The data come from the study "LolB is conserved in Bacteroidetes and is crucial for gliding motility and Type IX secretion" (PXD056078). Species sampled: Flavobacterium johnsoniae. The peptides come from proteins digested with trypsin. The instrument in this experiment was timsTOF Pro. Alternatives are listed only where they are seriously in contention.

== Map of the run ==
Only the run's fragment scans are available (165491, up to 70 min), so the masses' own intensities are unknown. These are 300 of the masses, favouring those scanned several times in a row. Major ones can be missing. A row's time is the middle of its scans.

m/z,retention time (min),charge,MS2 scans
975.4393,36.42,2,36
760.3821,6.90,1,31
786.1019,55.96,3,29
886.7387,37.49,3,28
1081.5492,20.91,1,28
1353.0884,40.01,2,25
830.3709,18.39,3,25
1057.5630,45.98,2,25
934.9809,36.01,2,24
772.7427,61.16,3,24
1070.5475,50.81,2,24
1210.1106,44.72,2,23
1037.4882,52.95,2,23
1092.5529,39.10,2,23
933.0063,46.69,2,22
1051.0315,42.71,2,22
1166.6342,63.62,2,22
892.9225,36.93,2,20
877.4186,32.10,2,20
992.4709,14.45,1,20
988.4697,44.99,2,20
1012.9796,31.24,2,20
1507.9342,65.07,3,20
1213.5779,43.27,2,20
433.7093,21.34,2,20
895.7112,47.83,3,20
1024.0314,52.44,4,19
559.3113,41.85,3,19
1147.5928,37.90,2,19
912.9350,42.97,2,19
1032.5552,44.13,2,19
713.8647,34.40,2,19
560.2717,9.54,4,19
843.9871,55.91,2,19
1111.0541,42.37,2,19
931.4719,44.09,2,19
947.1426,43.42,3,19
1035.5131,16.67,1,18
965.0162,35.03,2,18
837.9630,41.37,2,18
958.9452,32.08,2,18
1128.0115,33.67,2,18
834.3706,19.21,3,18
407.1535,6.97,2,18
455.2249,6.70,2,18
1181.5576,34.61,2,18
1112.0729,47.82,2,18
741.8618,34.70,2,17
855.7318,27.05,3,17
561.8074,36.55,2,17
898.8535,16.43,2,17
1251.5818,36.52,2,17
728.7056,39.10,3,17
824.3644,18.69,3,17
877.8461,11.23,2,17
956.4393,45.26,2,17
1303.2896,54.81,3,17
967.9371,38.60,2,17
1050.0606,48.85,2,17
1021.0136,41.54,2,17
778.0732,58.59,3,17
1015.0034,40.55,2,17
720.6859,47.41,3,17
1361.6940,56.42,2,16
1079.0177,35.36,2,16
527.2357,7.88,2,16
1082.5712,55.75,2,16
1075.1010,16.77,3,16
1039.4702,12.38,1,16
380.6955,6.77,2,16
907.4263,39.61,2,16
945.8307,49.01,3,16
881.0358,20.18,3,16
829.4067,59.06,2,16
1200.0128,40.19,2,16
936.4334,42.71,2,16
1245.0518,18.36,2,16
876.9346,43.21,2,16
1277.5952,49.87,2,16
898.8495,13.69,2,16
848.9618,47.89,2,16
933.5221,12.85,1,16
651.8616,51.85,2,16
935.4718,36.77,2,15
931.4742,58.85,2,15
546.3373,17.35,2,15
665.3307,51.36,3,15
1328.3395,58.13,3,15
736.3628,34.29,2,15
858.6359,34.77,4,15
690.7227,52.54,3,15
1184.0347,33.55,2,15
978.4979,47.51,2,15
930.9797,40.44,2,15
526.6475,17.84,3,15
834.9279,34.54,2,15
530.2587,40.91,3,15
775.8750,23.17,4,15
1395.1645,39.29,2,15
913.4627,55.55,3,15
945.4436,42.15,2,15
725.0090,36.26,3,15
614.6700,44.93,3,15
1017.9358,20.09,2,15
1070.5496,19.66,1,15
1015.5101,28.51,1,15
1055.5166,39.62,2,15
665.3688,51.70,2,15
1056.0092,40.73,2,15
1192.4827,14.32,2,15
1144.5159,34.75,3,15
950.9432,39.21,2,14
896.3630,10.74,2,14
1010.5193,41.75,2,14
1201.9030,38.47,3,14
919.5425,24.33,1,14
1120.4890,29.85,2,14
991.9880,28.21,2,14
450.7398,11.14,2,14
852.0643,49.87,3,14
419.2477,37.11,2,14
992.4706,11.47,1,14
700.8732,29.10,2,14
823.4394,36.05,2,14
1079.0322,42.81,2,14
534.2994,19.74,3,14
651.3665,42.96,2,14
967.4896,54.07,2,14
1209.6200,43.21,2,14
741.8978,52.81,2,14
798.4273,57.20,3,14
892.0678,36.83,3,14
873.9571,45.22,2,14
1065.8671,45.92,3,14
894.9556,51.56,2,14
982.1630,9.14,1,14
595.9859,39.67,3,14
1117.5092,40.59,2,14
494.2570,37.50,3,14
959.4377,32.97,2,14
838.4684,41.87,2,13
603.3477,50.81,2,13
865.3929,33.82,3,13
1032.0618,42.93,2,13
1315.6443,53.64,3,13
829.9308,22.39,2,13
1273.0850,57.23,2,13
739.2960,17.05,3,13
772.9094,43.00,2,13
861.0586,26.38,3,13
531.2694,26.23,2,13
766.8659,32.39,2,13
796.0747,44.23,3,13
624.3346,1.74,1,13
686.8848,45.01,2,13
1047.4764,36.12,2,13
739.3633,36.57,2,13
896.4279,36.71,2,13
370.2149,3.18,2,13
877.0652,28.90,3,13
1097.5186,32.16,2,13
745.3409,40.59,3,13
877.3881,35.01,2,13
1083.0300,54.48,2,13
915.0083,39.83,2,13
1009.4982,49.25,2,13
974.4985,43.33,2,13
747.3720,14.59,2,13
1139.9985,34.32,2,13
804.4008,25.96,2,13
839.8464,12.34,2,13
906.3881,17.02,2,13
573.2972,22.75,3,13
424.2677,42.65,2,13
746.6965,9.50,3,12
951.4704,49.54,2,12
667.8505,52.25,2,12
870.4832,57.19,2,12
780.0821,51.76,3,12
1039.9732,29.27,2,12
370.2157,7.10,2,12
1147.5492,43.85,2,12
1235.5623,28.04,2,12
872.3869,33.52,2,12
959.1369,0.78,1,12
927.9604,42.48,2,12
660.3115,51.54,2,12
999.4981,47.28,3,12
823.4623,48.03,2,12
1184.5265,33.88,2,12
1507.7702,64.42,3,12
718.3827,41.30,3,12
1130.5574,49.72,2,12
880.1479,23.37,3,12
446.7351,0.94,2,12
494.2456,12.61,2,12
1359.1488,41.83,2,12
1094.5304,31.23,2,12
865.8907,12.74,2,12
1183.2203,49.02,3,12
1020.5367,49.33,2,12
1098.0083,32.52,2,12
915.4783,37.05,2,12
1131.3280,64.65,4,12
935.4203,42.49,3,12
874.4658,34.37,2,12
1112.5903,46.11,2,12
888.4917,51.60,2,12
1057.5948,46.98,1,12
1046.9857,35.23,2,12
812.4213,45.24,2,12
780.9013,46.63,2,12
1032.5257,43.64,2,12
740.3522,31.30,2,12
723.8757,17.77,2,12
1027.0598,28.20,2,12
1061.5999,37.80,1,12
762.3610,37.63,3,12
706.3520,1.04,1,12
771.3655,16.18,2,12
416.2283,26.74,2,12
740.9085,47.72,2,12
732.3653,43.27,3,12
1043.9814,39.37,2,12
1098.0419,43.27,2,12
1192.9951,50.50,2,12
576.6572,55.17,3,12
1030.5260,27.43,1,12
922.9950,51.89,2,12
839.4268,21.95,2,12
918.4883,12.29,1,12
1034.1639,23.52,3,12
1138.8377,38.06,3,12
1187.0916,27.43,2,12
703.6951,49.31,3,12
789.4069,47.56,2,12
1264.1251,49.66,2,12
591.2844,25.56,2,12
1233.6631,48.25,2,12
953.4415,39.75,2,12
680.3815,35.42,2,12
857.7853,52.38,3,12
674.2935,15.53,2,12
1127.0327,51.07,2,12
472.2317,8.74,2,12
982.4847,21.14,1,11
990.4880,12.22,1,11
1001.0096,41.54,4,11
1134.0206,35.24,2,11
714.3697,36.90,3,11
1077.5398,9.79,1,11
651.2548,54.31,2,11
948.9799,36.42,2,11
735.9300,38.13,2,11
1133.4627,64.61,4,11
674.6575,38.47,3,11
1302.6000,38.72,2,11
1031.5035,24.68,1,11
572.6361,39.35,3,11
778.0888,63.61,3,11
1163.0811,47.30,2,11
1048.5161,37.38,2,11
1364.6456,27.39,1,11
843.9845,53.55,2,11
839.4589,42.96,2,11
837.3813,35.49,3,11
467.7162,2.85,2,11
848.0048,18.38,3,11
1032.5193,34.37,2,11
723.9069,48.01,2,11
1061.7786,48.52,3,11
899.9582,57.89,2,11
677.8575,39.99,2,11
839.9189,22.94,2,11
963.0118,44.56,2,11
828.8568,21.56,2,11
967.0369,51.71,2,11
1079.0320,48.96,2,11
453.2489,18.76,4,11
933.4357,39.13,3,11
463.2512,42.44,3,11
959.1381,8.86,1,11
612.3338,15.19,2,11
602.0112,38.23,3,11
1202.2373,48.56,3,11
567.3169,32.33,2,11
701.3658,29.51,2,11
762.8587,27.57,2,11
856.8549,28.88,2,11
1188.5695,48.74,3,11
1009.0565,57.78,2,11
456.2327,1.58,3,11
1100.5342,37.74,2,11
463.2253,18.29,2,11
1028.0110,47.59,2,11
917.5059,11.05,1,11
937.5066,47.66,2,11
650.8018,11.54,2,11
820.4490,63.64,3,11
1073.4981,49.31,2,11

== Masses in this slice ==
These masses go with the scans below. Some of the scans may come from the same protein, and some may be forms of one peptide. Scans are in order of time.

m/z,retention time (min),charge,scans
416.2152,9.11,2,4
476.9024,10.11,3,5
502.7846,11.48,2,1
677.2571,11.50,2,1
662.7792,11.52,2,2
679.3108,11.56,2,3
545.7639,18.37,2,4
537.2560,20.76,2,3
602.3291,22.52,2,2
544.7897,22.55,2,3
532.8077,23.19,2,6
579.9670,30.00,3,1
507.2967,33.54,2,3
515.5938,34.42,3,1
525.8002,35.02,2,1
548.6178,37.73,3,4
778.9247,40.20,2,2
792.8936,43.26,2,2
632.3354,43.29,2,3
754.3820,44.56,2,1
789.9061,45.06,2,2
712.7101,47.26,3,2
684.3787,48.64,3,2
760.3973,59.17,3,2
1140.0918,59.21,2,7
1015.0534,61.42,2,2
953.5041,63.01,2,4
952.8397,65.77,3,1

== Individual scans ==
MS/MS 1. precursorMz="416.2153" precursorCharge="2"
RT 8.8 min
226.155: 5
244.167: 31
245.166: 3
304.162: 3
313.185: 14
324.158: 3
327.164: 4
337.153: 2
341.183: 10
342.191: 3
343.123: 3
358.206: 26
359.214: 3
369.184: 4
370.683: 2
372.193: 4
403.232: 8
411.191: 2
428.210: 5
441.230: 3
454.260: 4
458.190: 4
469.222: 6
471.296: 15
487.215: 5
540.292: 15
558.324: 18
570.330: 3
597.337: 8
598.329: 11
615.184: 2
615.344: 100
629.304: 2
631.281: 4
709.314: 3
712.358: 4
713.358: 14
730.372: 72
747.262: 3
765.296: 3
Fragment assignments: y2-H2O 226.155 | y2 244.167 | y3-NH3 341.183 | b4-H2O 343.123 | y3 358.206 | y4-NH3 454.260 | y4 471.296 | y5 558.324 | y6-H2O 597.337 | y6-NH3 598.329 | y6 615.344 | y7-H2O 712.358 | y7-NH3 713.358 | y7 730.372
Rank 1: TDGSINPK 99%

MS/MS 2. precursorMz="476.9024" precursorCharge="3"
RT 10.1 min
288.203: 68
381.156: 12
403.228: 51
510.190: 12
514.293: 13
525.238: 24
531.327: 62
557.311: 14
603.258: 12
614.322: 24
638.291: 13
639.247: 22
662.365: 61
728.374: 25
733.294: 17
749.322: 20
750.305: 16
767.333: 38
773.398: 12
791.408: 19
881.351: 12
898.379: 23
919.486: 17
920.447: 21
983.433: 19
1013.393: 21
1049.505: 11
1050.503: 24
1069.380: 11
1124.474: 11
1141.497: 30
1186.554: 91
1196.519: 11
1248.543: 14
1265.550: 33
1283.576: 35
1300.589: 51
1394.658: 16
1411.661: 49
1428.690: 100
Fragment assignments: y2 288.203 | y3 403.228 | y4-NH3 514.293 | y4 531.327 | b5 638.291 | y5 662.365 | b6-H2O 749.322 | b6-NH3 750.305 | b6 767.333 | y6-H2O 773.398 | y6 791.408 | b7-NH3 881.351 | b7 898.379 | y7 920.447 | y8 1049.505 | b9-NH3 1124.474 | b9 1141.497 | y9 1186.554 | y10-NH3 1283.576 | y10 1300.589 | prec 1428.690
Rank 1: KNHEEEMKDLR 99%

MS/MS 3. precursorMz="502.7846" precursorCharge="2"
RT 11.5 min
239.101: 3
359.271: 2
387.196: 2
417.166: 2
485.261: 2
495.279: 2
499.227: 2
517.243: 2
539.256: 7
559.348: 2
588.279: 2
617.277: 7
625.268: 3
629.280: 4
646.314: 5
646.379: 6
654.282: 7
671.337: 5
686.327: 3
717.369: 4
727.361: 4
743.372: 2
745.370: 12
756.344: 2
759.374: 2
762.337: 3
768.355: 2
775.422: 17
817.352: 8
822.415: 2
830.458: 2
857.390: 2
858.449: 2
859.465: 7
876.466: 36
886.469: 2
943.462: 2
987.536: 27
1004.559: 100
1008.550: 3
Fragment assignments: y3 359.271 | internal ESAE 417.166 | y5 559.348 | b6-NH3 629.280 | b6 646.314 | y6 646.379 | b7-H2O 727.361 | b7 745.370 | y7 775.422 | b8 858.449 | y8 876.466 | prec 1004.559
Rank 1: KTESAEVLK 99%

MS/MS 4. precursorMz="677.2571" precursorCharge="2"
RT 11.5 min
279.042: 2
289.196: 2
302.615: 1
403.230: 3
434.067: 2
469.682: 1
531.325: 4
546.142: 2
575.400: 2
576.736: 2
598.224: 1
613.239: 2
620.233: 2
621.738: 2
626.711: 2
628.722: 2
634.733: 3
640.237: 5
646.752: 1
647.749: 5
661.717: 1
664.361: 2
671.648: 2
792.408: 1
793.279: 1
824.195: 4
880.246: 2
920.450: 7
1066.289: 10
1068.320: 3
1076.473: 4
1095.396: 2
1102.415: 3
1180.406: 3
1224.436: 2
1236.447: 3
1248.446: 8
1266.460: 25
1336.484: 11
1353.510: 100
Fragment assignments: y3 403.230 | b3 434.067 | y4 531.325 | y9^2 620.233 | y7 920.450 | y8 1102.415 | prec 1353.510
Rank 1: NHEEEMKDLR plus an iron(III) ion in place of three protons (+52.911 Da), site not determined 40% / another sequence or form 60%

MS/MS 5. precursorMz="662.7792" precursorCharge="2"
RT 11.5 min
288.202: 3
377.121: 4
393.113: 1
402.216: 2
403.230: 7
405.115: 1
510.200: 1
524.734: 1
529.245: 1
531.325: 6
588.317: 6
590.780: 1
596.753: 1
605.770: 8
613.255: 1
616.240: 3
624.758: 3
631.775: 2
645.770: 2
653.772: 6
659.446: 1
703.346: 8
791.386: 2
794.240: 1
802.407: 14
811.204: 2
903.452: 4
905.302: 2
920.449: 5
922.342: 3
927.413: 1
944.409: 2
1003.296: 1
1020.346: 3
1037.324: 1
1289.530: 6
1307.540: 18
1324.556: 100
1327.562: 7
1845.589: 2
Against scan 2, the neutral mass is about 104.14 Da lighter. Recurring here: scan 2's y2, y3 and y4. Moved by the same mass: scan 2's b7 to 794.240 (b6 here).
Fragment assignments: y2 288.202 | y3 403.230 | b4 510.200 | y4 531.325 | y9-H2O^2 596.753 | y9^2 605.770 | prec-H2O^2 653.772 | b6 794.240 | b7-NH3 905.302 | b7 922.342 | y7 944.409 | b8-NH3 1020.346 | prec 1324.556
Rank 1: NHEEEMKDLR, carrying an aluminium ion in place of three protons (+23.958 Da) at an undetermined site 90%

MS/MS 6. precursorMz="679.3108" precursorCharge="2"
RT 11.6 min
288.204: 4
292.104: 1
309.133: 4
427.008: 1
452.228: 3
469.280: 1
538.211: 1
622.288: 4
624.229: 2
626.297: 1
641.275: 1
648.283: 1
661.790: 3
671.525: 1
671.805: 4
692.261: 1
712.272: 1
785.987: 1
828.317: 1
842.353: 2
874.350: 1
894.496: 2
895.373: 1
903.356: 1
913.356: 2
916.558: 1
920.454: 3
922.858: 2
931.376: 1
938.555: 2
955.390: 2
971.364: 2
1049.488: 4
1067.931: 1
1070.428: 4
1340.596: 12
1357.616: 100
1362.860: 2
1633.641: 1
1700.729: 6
Fragment assignments: y2 288.204 | b2-NH3 292.104 | b2 309.133 | y9^2 622.288 | y7 920.454 | b7 955.390 | y8 1049.488 | b8 1070.428 | prec 1357.616
Rank 1: NH(cam)EEEMKDLR 40% / another sequence or form 60%

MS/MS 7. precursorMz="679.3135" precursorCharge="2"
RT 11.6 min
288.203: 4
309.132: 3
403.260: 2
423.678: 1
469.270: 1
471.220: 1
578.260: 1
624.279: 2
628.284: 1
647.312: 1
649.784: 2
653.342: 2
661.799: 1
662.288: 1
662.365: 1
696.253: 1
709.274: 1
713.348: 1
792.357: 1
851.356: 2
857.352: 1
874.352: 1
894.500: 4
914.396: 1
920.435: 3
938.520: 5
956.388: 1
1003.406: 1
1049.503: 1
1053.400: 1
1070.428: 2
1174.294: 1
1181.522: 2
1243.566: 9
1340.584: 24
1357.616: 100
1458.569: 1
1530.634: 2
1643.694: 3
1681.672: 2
Fragment assignments: y2 288.203 | b2 309.132 | y5 662.365 | b5 696.253 | y7 920.435 | y8 1049.503 | b8-NH3 1053.400 | b8 1070.428 | y9 1243.566 | prec 1357.616
Rank 1: NH(cam)EEEMKDLR 40% / another sequence or form 60%

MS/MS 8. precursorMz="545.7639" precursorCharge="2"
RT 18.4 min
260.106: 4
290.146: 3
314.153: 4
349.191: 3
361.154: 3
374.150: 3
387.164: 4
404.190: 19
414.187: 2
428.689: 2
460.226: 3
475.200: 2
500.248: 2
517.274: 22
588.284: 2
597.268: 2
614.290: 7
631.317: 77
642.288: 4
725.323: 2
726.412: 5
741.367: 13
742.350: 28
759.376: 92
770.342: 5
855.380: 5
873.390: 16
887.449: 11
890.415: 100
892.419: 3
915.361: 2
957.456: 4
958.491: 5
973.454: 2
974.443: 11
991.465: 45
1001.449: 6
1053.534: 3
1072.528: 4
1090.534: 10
Fragment assignments: internal MQ 260.106 | y2 290.146 | b3-H2O 314.153 | internal TMQ 361.154 | internal MQN 374.150 | y3-NH3 387.164 | y3 404.190 | b4 460.226 | internal TMQN 475.200 | y4-NH3 500.248 | y4 517.274 | y5-NH3 614.290 | y5 631.317 | y6-H2O 741.367 | y6-NH3 742.350 | y6 759.376 | y7-NH3 873.390 | y7 890.415 | y8-H2O 973.454 | y8-NH3 974.443 | y8 991.465 | prec 1090.534
Rank 1: VTMQNLNDR 90%

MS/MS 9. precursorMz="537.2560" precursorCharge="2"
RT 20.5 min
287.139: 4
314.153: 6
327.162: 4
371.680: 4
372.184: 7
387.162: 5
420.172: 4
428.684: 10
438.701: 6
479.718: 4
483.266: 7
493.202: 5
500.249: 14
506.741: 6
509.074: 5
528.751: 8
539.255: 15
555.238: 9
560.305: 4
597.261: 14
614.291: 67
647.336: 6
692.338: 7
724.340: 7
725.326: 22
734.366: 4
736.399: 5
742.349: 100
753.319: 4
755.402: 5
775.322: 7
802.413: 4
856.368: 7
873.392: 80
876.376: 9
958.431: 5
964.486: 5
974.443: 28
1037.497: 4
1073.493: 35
Relative to scan 8, this peptide measures about 17.02 Da lighter. Shifted by that mass: that scan's y4 to 500.249, y5 to 614.291, y6 to 742.349, y7 to 873.392, y8 to 974.443.
Fragment assignments: b3-H2O 314.153 | y6^2 371.680 | y3 387.162 | y7-NH3^2 428.684 | y4 500.249 | prec-NH3^2 528.751 | y5-NH3 597.261 | y5 614.291 | y6-H2O 724.340 | y6-NH3 725.326 | y6 742.349 | y7-NH3 856.368 | y7 873.392 | y8 974.443
Rank 1: VTMQNLN(-nh3)DR 70% / another sequence or form 30%

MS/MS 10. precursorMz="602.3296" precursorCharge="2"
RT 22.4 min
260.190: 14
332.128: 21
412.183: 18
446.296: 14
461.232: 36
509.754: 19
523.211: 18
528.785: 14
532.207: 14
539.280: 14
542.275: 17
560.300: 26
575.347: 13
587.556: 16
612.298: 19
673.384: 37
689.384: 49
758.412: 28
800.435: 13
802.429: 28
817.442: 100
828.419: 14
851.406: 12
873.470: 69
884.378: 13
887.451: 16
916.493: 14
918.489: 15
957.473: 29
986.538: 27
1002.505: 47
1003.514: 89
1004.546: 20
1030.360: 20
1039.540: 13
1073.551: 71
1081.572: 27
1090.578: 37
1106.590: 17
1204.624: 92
Fragment assignments: y4 446.296 | y5 575.347 | b6-NH3 612.298 | y6 689.384 | y7 817.442 | y8 916.493 | b10-H2O 1039.540 | y10-NH3 1073.551 | y10 1090.578
Rank 1: ISSVQNESVLK 99%

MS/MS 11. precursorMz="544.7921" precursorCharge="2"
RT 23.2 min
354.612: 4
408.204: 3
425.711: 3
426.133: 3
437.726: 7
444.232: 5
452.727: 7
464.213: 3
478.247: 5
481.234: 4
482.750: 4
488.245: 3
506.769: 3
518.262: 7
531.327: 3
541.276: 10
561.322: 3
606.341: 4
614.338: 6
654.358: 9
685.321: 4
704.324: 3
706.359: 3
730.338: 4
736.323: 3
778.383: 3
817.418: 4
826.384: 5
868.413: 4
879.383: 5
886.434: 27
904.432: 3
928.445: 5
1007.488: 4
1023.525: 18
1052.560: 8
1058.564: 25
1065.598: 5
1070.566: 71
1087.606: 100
Fragment assignments: b7^2 408.204 | y7^2 452.727 | y8^2 488.245 | y4 541.276 | y5 654.358 | y6 817.418 | y7-H2O 886.434 | y7 904.432
Rank 1: LASYLDKVR with an aluminium ion in place of three protons (+23.958 Da) (unlocalised) 90%

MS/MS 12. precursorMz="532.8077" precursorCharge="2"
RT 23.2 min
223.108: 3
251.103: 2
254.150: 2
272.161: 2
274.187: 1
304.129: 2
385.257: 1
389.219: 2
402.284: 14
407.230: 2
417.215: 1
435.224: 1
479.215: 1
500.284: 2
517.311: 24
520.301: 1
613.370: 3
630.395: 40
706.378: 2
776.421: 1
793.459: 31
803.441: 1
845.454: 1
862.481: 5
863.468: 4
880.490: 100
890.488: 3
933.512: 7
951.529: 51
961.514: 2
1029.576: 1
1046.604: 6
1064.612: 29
Relative to scan 11, this peptide measures about 23.97 Da lighter. Shifted by that mass: scan 11's y4 to 517.311, y5 to 630.395, y6 to 793.459.
Fragment assignments: internal SY-CO 223.108 | internal SY 251.103 | b3-H2O 254.150 | b3 272.161 | y2 274.187 | y3-NH3 385.257 | y3 402.284 | a4 407.230 | b4-H2O 417.215 | b4 435.224 | internal SYLD 479.215 | y4-NH3 500.284 | y4 517.311 | y5-NH3 613.370 | y5 630.395 | y6 793.459 | y7-H2O 862.481 | y7-NH3 863.468 | y7 880.490 | y8-H2O 933.512 | y8 951.529 | prec 1064.612
Rank 1: LASYLDKVR 99%

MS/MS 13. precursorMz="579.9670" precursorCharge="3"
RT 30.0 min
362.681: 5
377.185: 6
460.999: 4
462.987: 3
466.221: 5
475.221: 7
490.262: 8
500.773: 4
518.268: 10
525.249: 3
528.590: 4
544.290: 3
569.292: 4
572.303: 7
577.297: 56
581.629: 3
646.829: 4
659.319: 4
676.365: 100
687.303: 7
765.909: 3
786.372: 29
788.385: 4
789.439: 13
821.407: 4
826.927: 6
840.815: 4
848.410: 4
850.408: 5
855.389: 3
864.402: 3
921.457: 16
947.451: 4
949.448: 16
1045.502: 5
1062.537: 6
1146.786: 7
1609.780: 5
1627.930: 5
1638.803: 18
Fragment assignments: y3 377.185 | b8-H2O^2 466.221 | b8^2 475.221 | y4 490.262 | b10-H2O^2 572.303 | y5 577.297 | y6 676.365 | b7 786.372 | y7 789.439 | b8 949.448 | b9-NH3 1045.502 | b9 1062.537 | y14 1638.803
Rank 1: VTGREDQYLVSLDSR 99%

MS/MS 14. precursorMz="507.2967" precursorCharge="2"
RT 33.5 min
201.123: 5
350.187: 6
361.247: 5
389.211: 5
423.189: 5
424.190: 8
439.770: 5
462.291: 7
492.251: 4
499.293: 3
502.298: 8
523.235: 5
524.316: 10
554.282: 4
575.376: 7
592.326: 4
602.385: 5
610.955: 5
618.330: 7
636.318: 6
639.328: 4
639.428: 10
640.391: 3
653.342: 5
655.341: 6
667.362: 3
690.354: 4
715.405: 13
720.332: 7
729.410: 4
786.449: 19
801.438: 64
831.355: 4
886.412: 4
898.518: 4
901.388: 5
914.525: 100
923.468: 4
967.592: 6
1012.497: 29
Fragment assignments: y3 361.247 | y4 462.291 | y5 575.376 | b6 653.342 | y7 801.438 | y8 914.525
Rank 1: VLD(-h2o)ELTLTK 50% / VLDE(-h2o)LTLTK 35%

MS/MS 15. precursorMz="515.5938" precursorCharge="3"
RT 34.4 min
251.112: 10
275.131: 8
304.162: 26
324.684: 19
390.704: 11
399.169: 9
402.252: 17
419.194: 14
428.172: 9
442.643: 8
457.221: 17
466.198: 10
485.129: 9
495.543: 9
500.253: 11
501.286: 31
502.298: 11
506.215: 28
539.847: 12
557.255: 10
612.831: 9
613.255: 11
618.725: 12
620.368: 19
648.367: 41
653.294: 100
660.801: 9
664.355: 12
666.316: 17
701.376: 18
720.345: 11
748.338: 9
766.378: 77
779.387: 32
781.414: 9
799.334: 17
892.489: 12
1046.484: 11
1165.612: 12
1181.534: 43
Fragment assignments: y2 304.162 | b5^2 324.684 | y3 419.194 | b4 501.286 | y4 506.215 | a5 620.368 | b5 648.367 | y5 653.294 | y6 766.378 | b6 779.387 | b7 892.489 | y9 1181.534
Rank 1: LIHHFMLFSDER 99%

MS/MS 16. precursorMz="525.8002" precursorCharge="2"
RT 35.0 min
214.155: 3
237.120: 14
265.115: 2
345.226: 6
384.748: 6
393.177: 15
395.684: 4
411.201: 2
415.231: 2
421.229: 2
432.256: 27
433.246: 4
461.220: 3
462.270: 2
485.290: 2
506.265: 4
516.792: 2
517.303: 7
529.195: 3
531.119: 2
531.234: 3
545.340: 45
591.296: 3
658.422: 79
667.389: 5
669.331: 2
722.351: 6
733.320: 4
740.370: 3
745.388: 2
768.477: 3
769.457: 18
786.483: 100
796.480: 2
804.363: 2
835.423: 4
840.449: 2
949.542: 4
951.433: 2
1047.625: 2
Fragment assignments: a2 237.120 | b2 265.115 | y3 345.226 | b3 393.177 | y4-NH3 415.231 | y4 432.256 | b4 506.265 | prec-H2O^2 516.792 | y5 545.340 | y6 658.422 | b7-H2O 745.388 | y7-H2O 768.477 | y7-NH3 769.457 | y7 786.483 | y8 949.542
Rank 1: TYQLISGLR 99%

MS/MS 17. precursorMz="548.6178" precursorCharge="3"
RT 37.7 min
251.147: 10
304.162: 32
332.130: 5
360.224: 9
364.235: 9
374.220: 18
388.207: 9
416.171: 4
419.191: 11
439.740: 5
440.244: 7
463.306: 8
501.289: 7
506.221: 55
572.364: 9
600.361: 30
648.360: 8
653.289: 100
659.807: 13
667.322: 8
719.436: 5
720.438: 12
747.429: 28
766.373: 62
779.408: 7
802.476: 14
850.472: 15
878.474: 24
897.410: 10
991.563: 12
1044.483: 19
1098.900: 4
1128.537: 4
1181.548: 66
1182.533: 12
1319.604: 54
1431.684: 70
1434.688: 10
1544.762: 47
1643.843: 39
Against scan 15, this peptide measures about 99.07 Da heavier. Recurring here: that scan's y2, y3, y4, y5, y6 and y9. Moved by the same mass, divided by the ion's charge: that scan's b4 to 600.361 (b5 here), b5 to 747.429 (b6 here), b5^2 to 374.220 (b6^2 here), b6 to 878.474 (b7 here), b7 to 991.563 (b8 here).
Fragment assignments: y2 304.162 | internal LIH 364.235 | b6^2 374.220 | internal IHH 388.207 | y3 419.191 | b7^2 439.740 | b4 463.306 | y4 506.221 | a5 572.364 | b5 600.361 | y5 653.289 | y10^2 659.807 | a6 719.436 | b6 747.429 | y6 766.373 | a7 850.472 | b7 878.474 | y7 897.410 | b8 991.563 | y8 1044.483 | y9 1181.548 | y11 1431.684 | y12 1544.762 | prec 1643.843
Rank 1: VLIHHFMLFSDER 99%

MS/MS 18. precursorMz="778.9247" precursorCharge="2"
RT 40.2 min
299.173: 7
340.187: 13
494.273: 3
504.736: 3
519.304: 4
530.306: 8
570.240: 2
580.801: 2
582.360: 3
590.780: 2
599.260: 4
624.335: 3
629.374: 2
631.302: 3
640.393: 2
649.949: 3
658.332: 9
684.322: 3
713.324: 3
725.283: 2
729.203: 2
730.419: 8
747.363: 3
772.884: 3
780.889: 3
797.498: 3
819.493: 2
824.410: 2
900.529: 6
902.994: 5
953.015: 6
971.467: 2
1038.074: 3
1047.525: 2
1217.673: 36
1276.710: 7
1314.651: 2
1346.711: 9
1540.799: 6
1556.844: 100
Fragment assignments: internal NAL 299.173 | b3 340.187 | y5 530.306 | y6 629.374 | y7 730.419 | y9 900.529 | y12 1217.673 | y13 1346.711 | prec 1556.844
Rank 1: PLEPGYGLTVGNALR 90%

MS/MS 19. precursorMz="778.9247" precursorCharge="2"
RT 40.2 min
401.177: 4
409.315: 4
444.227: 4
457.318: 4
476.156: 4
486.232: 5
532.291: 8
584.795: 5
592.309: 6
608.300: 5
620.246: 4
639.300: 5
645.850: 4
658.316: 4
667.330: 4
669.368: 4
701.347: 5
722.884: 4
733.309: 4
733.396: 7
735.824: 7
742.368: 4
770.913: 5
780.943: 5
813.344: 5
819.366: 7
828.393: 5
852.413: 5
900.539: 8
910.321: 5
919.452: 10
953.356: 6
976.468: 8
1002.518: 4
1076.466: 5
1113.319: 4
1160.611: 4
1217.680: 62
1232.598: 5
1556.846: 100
Fragment assignments: y10^2 532.291 | y9 900.539 | y12 1217.680 | prec 1556.846
Rank 1: PLEPGYGLTVGNALR 40% / another sequence or form 60%

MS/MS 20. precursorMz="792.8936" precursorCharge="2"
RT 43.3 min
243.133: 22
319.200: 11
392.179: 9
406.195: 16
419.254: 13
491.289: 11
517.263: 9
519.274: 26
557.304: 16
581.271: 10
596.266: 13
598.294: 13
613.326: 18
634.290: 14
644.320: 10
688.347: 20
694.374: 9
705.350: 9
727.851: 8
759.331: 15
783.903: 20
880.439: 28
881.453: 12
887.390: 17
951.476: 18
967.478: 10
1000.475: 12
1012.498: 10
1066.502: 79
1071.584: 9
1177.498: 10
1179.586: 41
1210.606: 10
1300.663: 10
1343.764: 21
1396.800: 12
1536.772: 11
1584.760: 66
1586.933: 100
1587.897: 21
Fragment assignments: b2 243.133 | y3 319.200 | internal YID 392.179 | b3 406.195 | y6 694.374 | b6 705.350 | y8 880.439 | y9 951.476 | y10 1066.502 | y11 1179.586
Rank 1: IEYIDAGEDFLTAK 99%

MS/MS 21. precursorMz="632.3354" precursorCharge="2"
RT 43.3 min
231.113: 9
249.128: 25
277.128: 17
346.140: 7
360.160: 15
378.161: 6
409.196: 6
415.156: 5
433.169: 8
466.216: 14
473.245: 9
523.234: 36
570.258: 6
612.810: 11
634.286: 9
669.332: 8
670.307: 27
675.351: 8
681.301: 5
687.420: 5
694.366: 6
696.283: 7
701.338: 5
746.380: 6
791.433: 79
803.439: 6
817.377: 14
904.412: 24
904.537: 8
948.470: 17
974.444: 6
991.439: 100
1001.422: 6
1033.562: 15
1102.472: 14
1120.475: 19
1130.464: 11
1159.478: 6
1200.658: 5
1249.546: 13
Fragment assignments: b3 360.160 | b4 473.245 | y7 791.433 | y9 1033.562
Rank 1: MVEIPGETFLK 90%

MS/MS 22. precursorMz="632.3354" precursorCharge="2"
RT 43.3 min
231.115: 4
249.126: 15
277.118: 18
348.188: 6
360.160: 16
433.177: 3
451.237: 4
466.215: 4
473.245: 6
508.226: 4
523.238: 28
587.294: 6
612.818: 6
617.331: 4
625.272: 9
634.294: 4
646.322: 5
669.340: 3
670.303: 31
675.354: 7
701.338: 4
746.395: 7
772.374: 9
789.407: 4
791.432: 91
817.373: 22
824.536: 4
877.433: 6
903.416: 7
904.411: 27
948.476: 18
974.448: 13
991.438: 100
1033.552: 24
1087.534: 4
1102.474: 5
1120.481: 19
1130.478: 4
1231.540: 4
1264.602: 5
Same precursor as scan 21 and at about the same time. The peaks in common include scan 21's b3, b4, y7 and y9.
Fragment assignments: b2 231.115 | b3 360.160 | b4 473.245 | y7 791.432 | y9 1033.552
Rank 1: MVEIPGETFLK 90%

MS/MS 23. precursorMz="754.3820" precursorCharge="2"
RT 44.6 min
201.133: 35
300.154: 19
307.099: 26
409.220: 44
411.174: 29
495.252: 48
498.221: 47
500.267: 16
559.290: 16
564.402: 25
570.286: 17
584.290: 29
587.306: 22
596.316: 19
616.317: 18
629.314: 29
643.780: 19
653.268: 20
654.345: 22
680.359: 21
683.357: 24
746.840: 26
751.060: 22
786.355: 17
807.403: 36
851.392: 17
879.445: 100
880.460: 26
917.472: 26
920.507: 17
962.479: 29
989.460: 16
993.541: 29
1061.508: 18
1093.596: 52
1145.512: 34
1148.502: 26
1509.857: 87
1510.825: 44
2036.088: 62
Fragment assignments: b3 300.154 | y4 495.252 | b5-H2O 498.221 | b6 629.314 | y12^2 654.345 | y8 879.445 | y10 1093.596
Rank 1: AEVDTLGDLVSFNK 65% / another sequence or form 35%

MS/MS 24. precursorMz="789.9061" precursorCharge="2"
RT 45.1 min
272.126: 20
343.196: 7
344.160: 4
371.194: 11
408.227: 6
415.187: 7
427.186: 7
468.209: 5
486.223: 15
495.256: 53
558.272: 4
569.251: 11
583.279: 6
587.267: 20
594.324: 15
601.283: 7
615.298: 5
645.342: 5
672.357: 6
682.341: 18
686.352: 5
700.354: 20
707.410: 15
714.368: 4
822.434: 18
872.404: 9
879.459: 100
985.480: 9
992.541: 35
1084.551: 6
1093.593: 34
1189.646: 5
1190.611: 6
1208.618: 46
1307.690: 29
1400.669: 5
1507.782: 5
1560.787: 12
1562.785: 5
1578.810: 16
Fragment assignments: b3 272.126 | a4 343.196 | b4 371.194 | y3 408.227 | b5-H2O 468.209 | b5 486.223 | y4 495.256 | b6-H2O 569.251 | b6 587.267 | y5 594.324 | y12-H2O^2 645.342 | a7 672.357 | b7-H2O 682.341 | b7 700.354 | y6 707.410 | y7 822.434 | b9 872.404 | y8 879.459 | b10 985.480 | y9 992.541 | b11 1084.551 | y10 1093.593 | y11-H2O 1190.611 | y11 1208.618 | y12 1307.690 | y14 1507.782 | prec 1578.810
Rank 1: AAEVDTLGDLVSFNK 99%

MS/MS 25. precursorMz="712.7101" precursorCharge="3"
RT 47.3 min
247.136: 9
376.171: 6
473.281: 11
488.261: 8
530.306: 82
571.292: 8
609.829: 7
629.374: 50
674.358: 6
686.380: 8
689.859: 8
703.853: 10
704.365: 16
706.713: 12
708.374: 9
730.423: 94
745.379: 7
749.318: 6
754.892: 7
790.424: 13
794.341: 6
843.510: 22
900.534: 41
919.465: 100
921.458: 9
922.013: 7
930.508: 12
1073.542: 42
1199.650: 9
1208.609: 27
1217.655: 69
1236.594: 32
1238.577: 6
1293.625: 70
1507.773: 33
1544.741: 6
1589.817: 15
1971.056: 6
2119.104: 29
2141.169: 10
Compared with scan 18, the neutral mass is about 579.27 Da heavier. Recurring here: that scan's y5, y6, y7, y9 and y12. Shifted by that mass: scan 18's b3 to 919.465 (b7 here).
Fragment assignments: y4 473.281 | y5 530.306 | y6 629.374 | b12^2 703.853 | prec-H2O^3 706.713 | y7 730.423 | b13-H2O^2 745.379 | b6 790.424 | y8 843.510 | y9 900.534 | b7 919.465 | y17-NH3^2 922.013 | y17^2 930.508 | b9 1073.542 | y12-H2O 1199.650 | a10 1208.609 | y12 1217.655 | b10 1236.594 | b11 1293.625 | b13 1507.773 | b14-NH3 1589.817 | y18-H2O 1971.056
Rank 1: FEFRPLEPGYGLTVGNALR 99%

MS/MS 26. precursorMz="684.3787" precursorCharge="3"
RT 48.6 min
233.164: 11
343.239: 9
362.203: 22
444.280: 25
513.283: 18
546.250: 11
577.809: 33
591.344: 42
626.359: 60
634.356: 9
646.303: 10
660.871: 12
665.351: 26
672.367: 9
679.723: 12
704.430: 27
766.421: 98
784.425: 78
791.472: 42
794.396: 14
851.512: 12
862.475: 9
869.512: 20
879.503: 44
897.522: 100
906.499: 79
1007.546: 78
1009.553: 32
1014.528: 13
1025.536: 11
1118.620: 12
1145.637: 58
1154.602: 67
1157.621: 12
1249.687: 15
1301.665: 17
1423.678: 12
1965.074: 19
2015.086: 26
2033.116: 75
Fragment assignments: y3 343.239 | y4 444.280 | b5 513.283 | y10^2 577.809 | y5 591.344 | b6 626.359 | y11^2 634.356 | b13-H2O^2 665.351 | y6 704.430 | b8-H2O 766.421 | b8 784.425 | y7 791.472 | b9-H2O 879.503 | b9 897.522 | y8 906.499 | y9 1007.546 | b11 1145.637 | y10 1154.602 | y11-H2O 1249.687
Rank 1: KQNAAIGTIFTDSIFTPVK 99%

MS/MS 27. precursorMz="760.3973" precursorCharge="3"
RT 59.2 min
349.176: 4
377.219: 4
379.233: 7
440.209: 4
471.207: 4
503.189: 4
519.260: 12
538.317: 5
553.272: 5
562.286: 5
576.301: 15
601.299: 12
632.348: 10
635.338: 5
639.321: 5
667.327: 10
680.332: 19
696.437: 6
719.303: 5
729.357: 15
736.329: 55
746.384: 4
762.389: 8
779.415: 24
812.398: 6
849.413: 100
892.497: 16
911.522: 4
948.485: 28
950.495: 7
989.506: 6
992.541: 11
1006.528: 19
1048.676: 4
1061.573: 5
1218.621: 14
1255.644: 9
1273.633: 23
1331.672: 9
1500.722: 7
Fragment assignments: y3 349.176 | y5 576.301 | b6 680.332 | y6-NH3 719.303 | y6 736.329 | b7-NH3 762.389 | b7 779.415 | y7 849.413 | b8 892.497 | y8 948.485 | b9-NH3 989.506 | b9 1006.528 | y9 1061.573 | b11 1218.621 | y11-H2O 1255.644 | y11 1273.633
Rank 1: FISGFQVLNPDLVIC(cam)NLDSK 99%

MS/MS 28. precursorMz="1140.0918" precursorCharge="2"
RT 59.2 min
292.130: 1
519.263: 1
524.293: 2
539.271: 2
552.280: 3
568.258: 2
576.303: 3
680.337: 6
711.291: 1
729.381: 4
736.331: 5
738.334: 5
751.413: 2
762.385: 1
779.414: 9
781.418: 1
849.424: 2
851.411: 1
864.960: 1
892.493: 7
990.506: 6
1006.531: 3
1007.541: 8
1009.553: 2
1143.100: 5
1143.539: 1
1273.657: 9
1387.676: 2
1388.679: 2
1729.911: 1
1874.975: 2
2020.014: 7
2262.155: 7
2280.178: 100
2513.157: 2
Same neutral mass as scan 27, in a different charge state and at about the same time. Recurring here: scan 27's b6, b7, b8, b9, y5, y6, y7 and y11.
Fragment assignments: internal SGF 292.130 | b5 552.280 | y5 576.303 | b6 680.337 | y6 736.331 | a7 751.413 | b7-NH3 762.385 | b7 779.414 | y7 849.424 | b8 892.493 | b9 1006.531 | y11 1273.657 | y12 1387.676 | y12 iso1 1388.679 | y16 1874.975
Rank 1: FISGFQVLNPDLVIC(cam)NLDSK 90%

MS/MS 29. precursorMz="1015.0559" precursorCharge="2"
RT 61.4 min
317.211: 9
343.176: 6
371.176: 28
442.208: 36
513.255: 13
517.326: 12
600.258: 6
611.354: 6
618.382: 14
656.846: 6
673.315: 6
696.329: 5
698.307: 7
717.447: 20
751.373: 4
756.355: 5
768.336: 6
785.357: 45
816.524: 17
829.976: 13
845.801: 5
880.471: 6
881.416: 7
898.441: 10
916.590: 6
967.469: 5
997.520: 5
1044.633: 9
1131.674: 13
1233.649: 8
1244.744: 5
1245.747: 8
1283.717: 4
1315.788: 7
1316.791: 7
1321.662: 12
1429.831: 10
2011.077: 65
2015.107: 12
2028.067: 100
Fragment assignments: b7-NH3 768.336 | b7 785.357 | b8-NH3 881.416 | b8 898.441 | b9-H2O 967.469 | y9 1044.633 | y10 1131.674 | y11 1244.744 | y11 iso1 1245.747
Rank 1: DGELLEQLSKNSRSIIVK 60% / another sequence or form 40%

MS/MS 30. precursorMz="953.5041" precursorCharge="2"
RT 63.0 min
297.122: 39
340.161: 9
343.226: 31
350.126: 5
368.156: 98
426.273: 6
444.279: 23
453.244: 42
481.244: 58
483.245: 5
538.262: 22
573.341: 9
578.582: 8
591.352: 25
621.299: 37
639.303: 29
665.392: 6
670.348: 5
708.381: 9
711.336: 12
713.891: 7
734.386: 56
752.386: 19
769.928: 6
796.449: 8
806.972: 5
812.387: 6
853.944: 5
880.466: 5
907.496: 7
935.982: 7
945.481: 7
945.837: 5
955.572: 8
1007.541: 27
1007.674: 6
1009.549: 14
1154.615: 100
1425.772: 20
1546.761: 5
Relative to scan 26, this peptide measures about 145.12 Da lighter. Recurring here: that scan's y4, y5, y9 and y10. Moved by the same mass: that scan's b5 to 368.156 (b4 here), b6 to 481.244 (b5 here), b8 to 639.303 (b7 here), b9 to 752.386 (b8 here).
Fragment assignments: b3 297.122 | a4 340.161 | b4 368.156 | y4-H2O 426.273 | y4 444.279 | a5 453.244 | b5 481.244 | b6 538.262 | y5-H2O 573.341 | y5 591.352 | b7-H2O 621.299 | b7 639.303 | b8-H2O 734.386 | b8 752.386 | y14^2 769.928 | y15-H2O^2 796.449 | y9 1007.541 | y10 1154.615 | y13 1425.772 | b15-NH3 1546.761
Rank 1: (pyro)-QNAAIGTIFTDSIFTPVK 99%

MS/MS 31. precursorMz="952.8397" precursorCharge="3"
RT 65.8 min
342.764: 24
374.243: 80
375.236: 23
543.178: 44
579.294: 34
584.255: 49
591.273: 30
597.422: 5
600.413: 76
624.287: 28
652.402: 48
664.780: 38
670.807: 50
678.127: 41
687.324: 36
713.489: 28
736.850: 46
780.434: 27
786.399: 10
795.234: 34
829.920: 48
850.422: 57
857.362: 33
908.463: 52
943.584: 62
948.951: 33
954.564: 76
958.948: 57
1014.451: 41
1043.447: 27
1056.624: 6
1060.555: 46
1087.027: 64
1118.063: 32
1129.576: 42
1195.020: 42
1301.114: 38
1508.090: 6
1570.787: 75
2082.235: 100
Fragment assignments: y3 374.243 | y5 600.413 | y6 713.489 | b16^2 850.422 | y8 943.584 | b9 1014.451 | b15 1570.787
Rank 1: IEGVDHEFSTISGVVEDVTEIILNLK 90%

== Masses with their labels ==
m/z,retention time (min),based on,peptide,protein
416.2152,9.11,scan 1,TDGSINPK,rpoA
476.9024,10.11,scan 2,KNHEEEMKDLR,"KRT10 of Homo sapiens (or a close relative), a contaminant"
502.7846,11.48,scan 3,KTESAEVLK,Histidine ammonia-lyase (A5FGR0)
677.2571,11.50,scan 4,"NHEEEMKDLR plus an iron(III) ion in place of three protons (+52.911 Da), site not determined (only a guess)","KRT10 of Homo sapiens (or a close relative), a contaminant, if the peptide is right"
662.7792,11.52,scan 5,"NHEEEMKDLR, carrying an aluminium ion in place of three protons (+23.958 Da) at an undetermined site","KRT10 of Homo sapiens (or a close relative), a contaminant"
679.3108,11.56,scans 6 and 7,NH(cam)EEEMKDLR (only a guess),"KRT10 of Homo sapiens (or a close relative), a contaminant, if the peptide is right"
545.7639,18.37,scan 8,VTMQNLNDR,"KRT10 of Homo sapiens (or a close relative), a contaminant"
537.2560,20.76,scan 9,VTMQNLN(-nh3)DR (uncertain),"KRT10 of Homo sapiens (or a close relative), a contaminant, if the peptide is right"
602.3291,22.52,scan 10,ISSVQNESVLK,nadK
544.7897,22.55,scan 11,"LASYLDKVR, carrying an aluminium ion in place of three protons (+23.958 Da) at an undetermined site","KRT10 of Homo sapiens (or a close relative), a contaminant"
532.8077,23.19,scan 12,LASYLDKVR,"KRT10 of Homo sapiens (or a close relative), a contaminant"
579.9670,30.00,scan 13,VTGREDQYLVSLDSR,nadK
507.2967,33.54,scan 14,VLD(-h2o)ELTLTK (site uncertain),"KRT10 of Homo sapiens (or a close relative), a contaminant"
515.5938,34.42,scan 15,LIHHFMLFSDER,rpoA
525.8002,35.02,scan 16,TYQLISGLR,Histidine ammonia-lyase (A5FGR0)
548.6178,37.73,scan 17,VLIHHFMLFSDER,rpoA
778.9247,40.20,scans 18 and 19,PLEPGYGLTVGNALR,rpoA
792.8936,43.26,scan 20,IEYIDAGEDFLTAK,Uncharacterized domain 1-containing protein (A0A1B2U2K9)
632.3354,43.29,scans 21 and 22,MVEIPGETFLK,nadK
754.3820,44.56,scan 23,AEVDTLGDLVSFNK (uncertain),"rpoA, if the peptide is right"
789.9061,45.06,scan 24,AAEVDTLGDLVSFNK,rpoA
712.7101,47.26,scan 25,FEFRPLEPGYGLTVGNALR,rpoA
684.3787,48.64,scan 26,KQNAAIGTIFTDSIFTPVK,rpoA
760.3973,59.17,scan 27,FISGFQVLNPDLVIC(cam)NLDSK,rpoA
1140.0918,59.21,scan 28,FISGFQVLNPDLVIC(cam)NLDSK,rpoA
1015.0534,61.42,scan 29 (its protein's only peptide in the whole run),DGELLEQLSKNSRSIIVK (uncertain),"Glycosyl transferase 4-like (A0A1M5L3T3), if the peptide is right (rests on one peptide)"
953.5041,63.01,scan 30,(pyro)-QNAAIGTIFTDSIFTPVK,rpoA
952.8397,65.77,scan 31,IEGVDHEFSTISGVVEDVTEIILNLK,rpoA

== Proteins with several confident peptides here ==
- Scans 1, 15, 17, 18, 24, 25, 26, 27, 28, 30 and 31: 10 peptides of DNA-directed RNA polymerase subunit alpha (rpoA, A0A1J7BX58). These scans cover residues 24-42, 59-84, 118-137, 160-178, 204-211, 220-232 and 276-290 of its 330 residues. Scans 19 and 23 may belong here too.
- Scans 2, 5, 8, 11, 12 and 14: 5 peptides of Keratin, type I cytoskeletal 10 (KRT10, P13645, Homo sapiens), a common contaminant. These scans cover residues 148-165, 258-266 and 285-295 of its 584 residues. Scans 4, 6, 7 and 9 may belong here too.
- Scans 3 and 16: 2 peptides of Histidine ammonia-lyase (Fjoh_2576, A5FGR0). These scans cover residues 190-198 and 375-383 of its 523 residues.
- Scans 10, 13, 21 and 22: 3 peptides of NAD kinase (nadK, A5FJ93). These scans cover residues 235-260 and 270-280 of its 294 residues.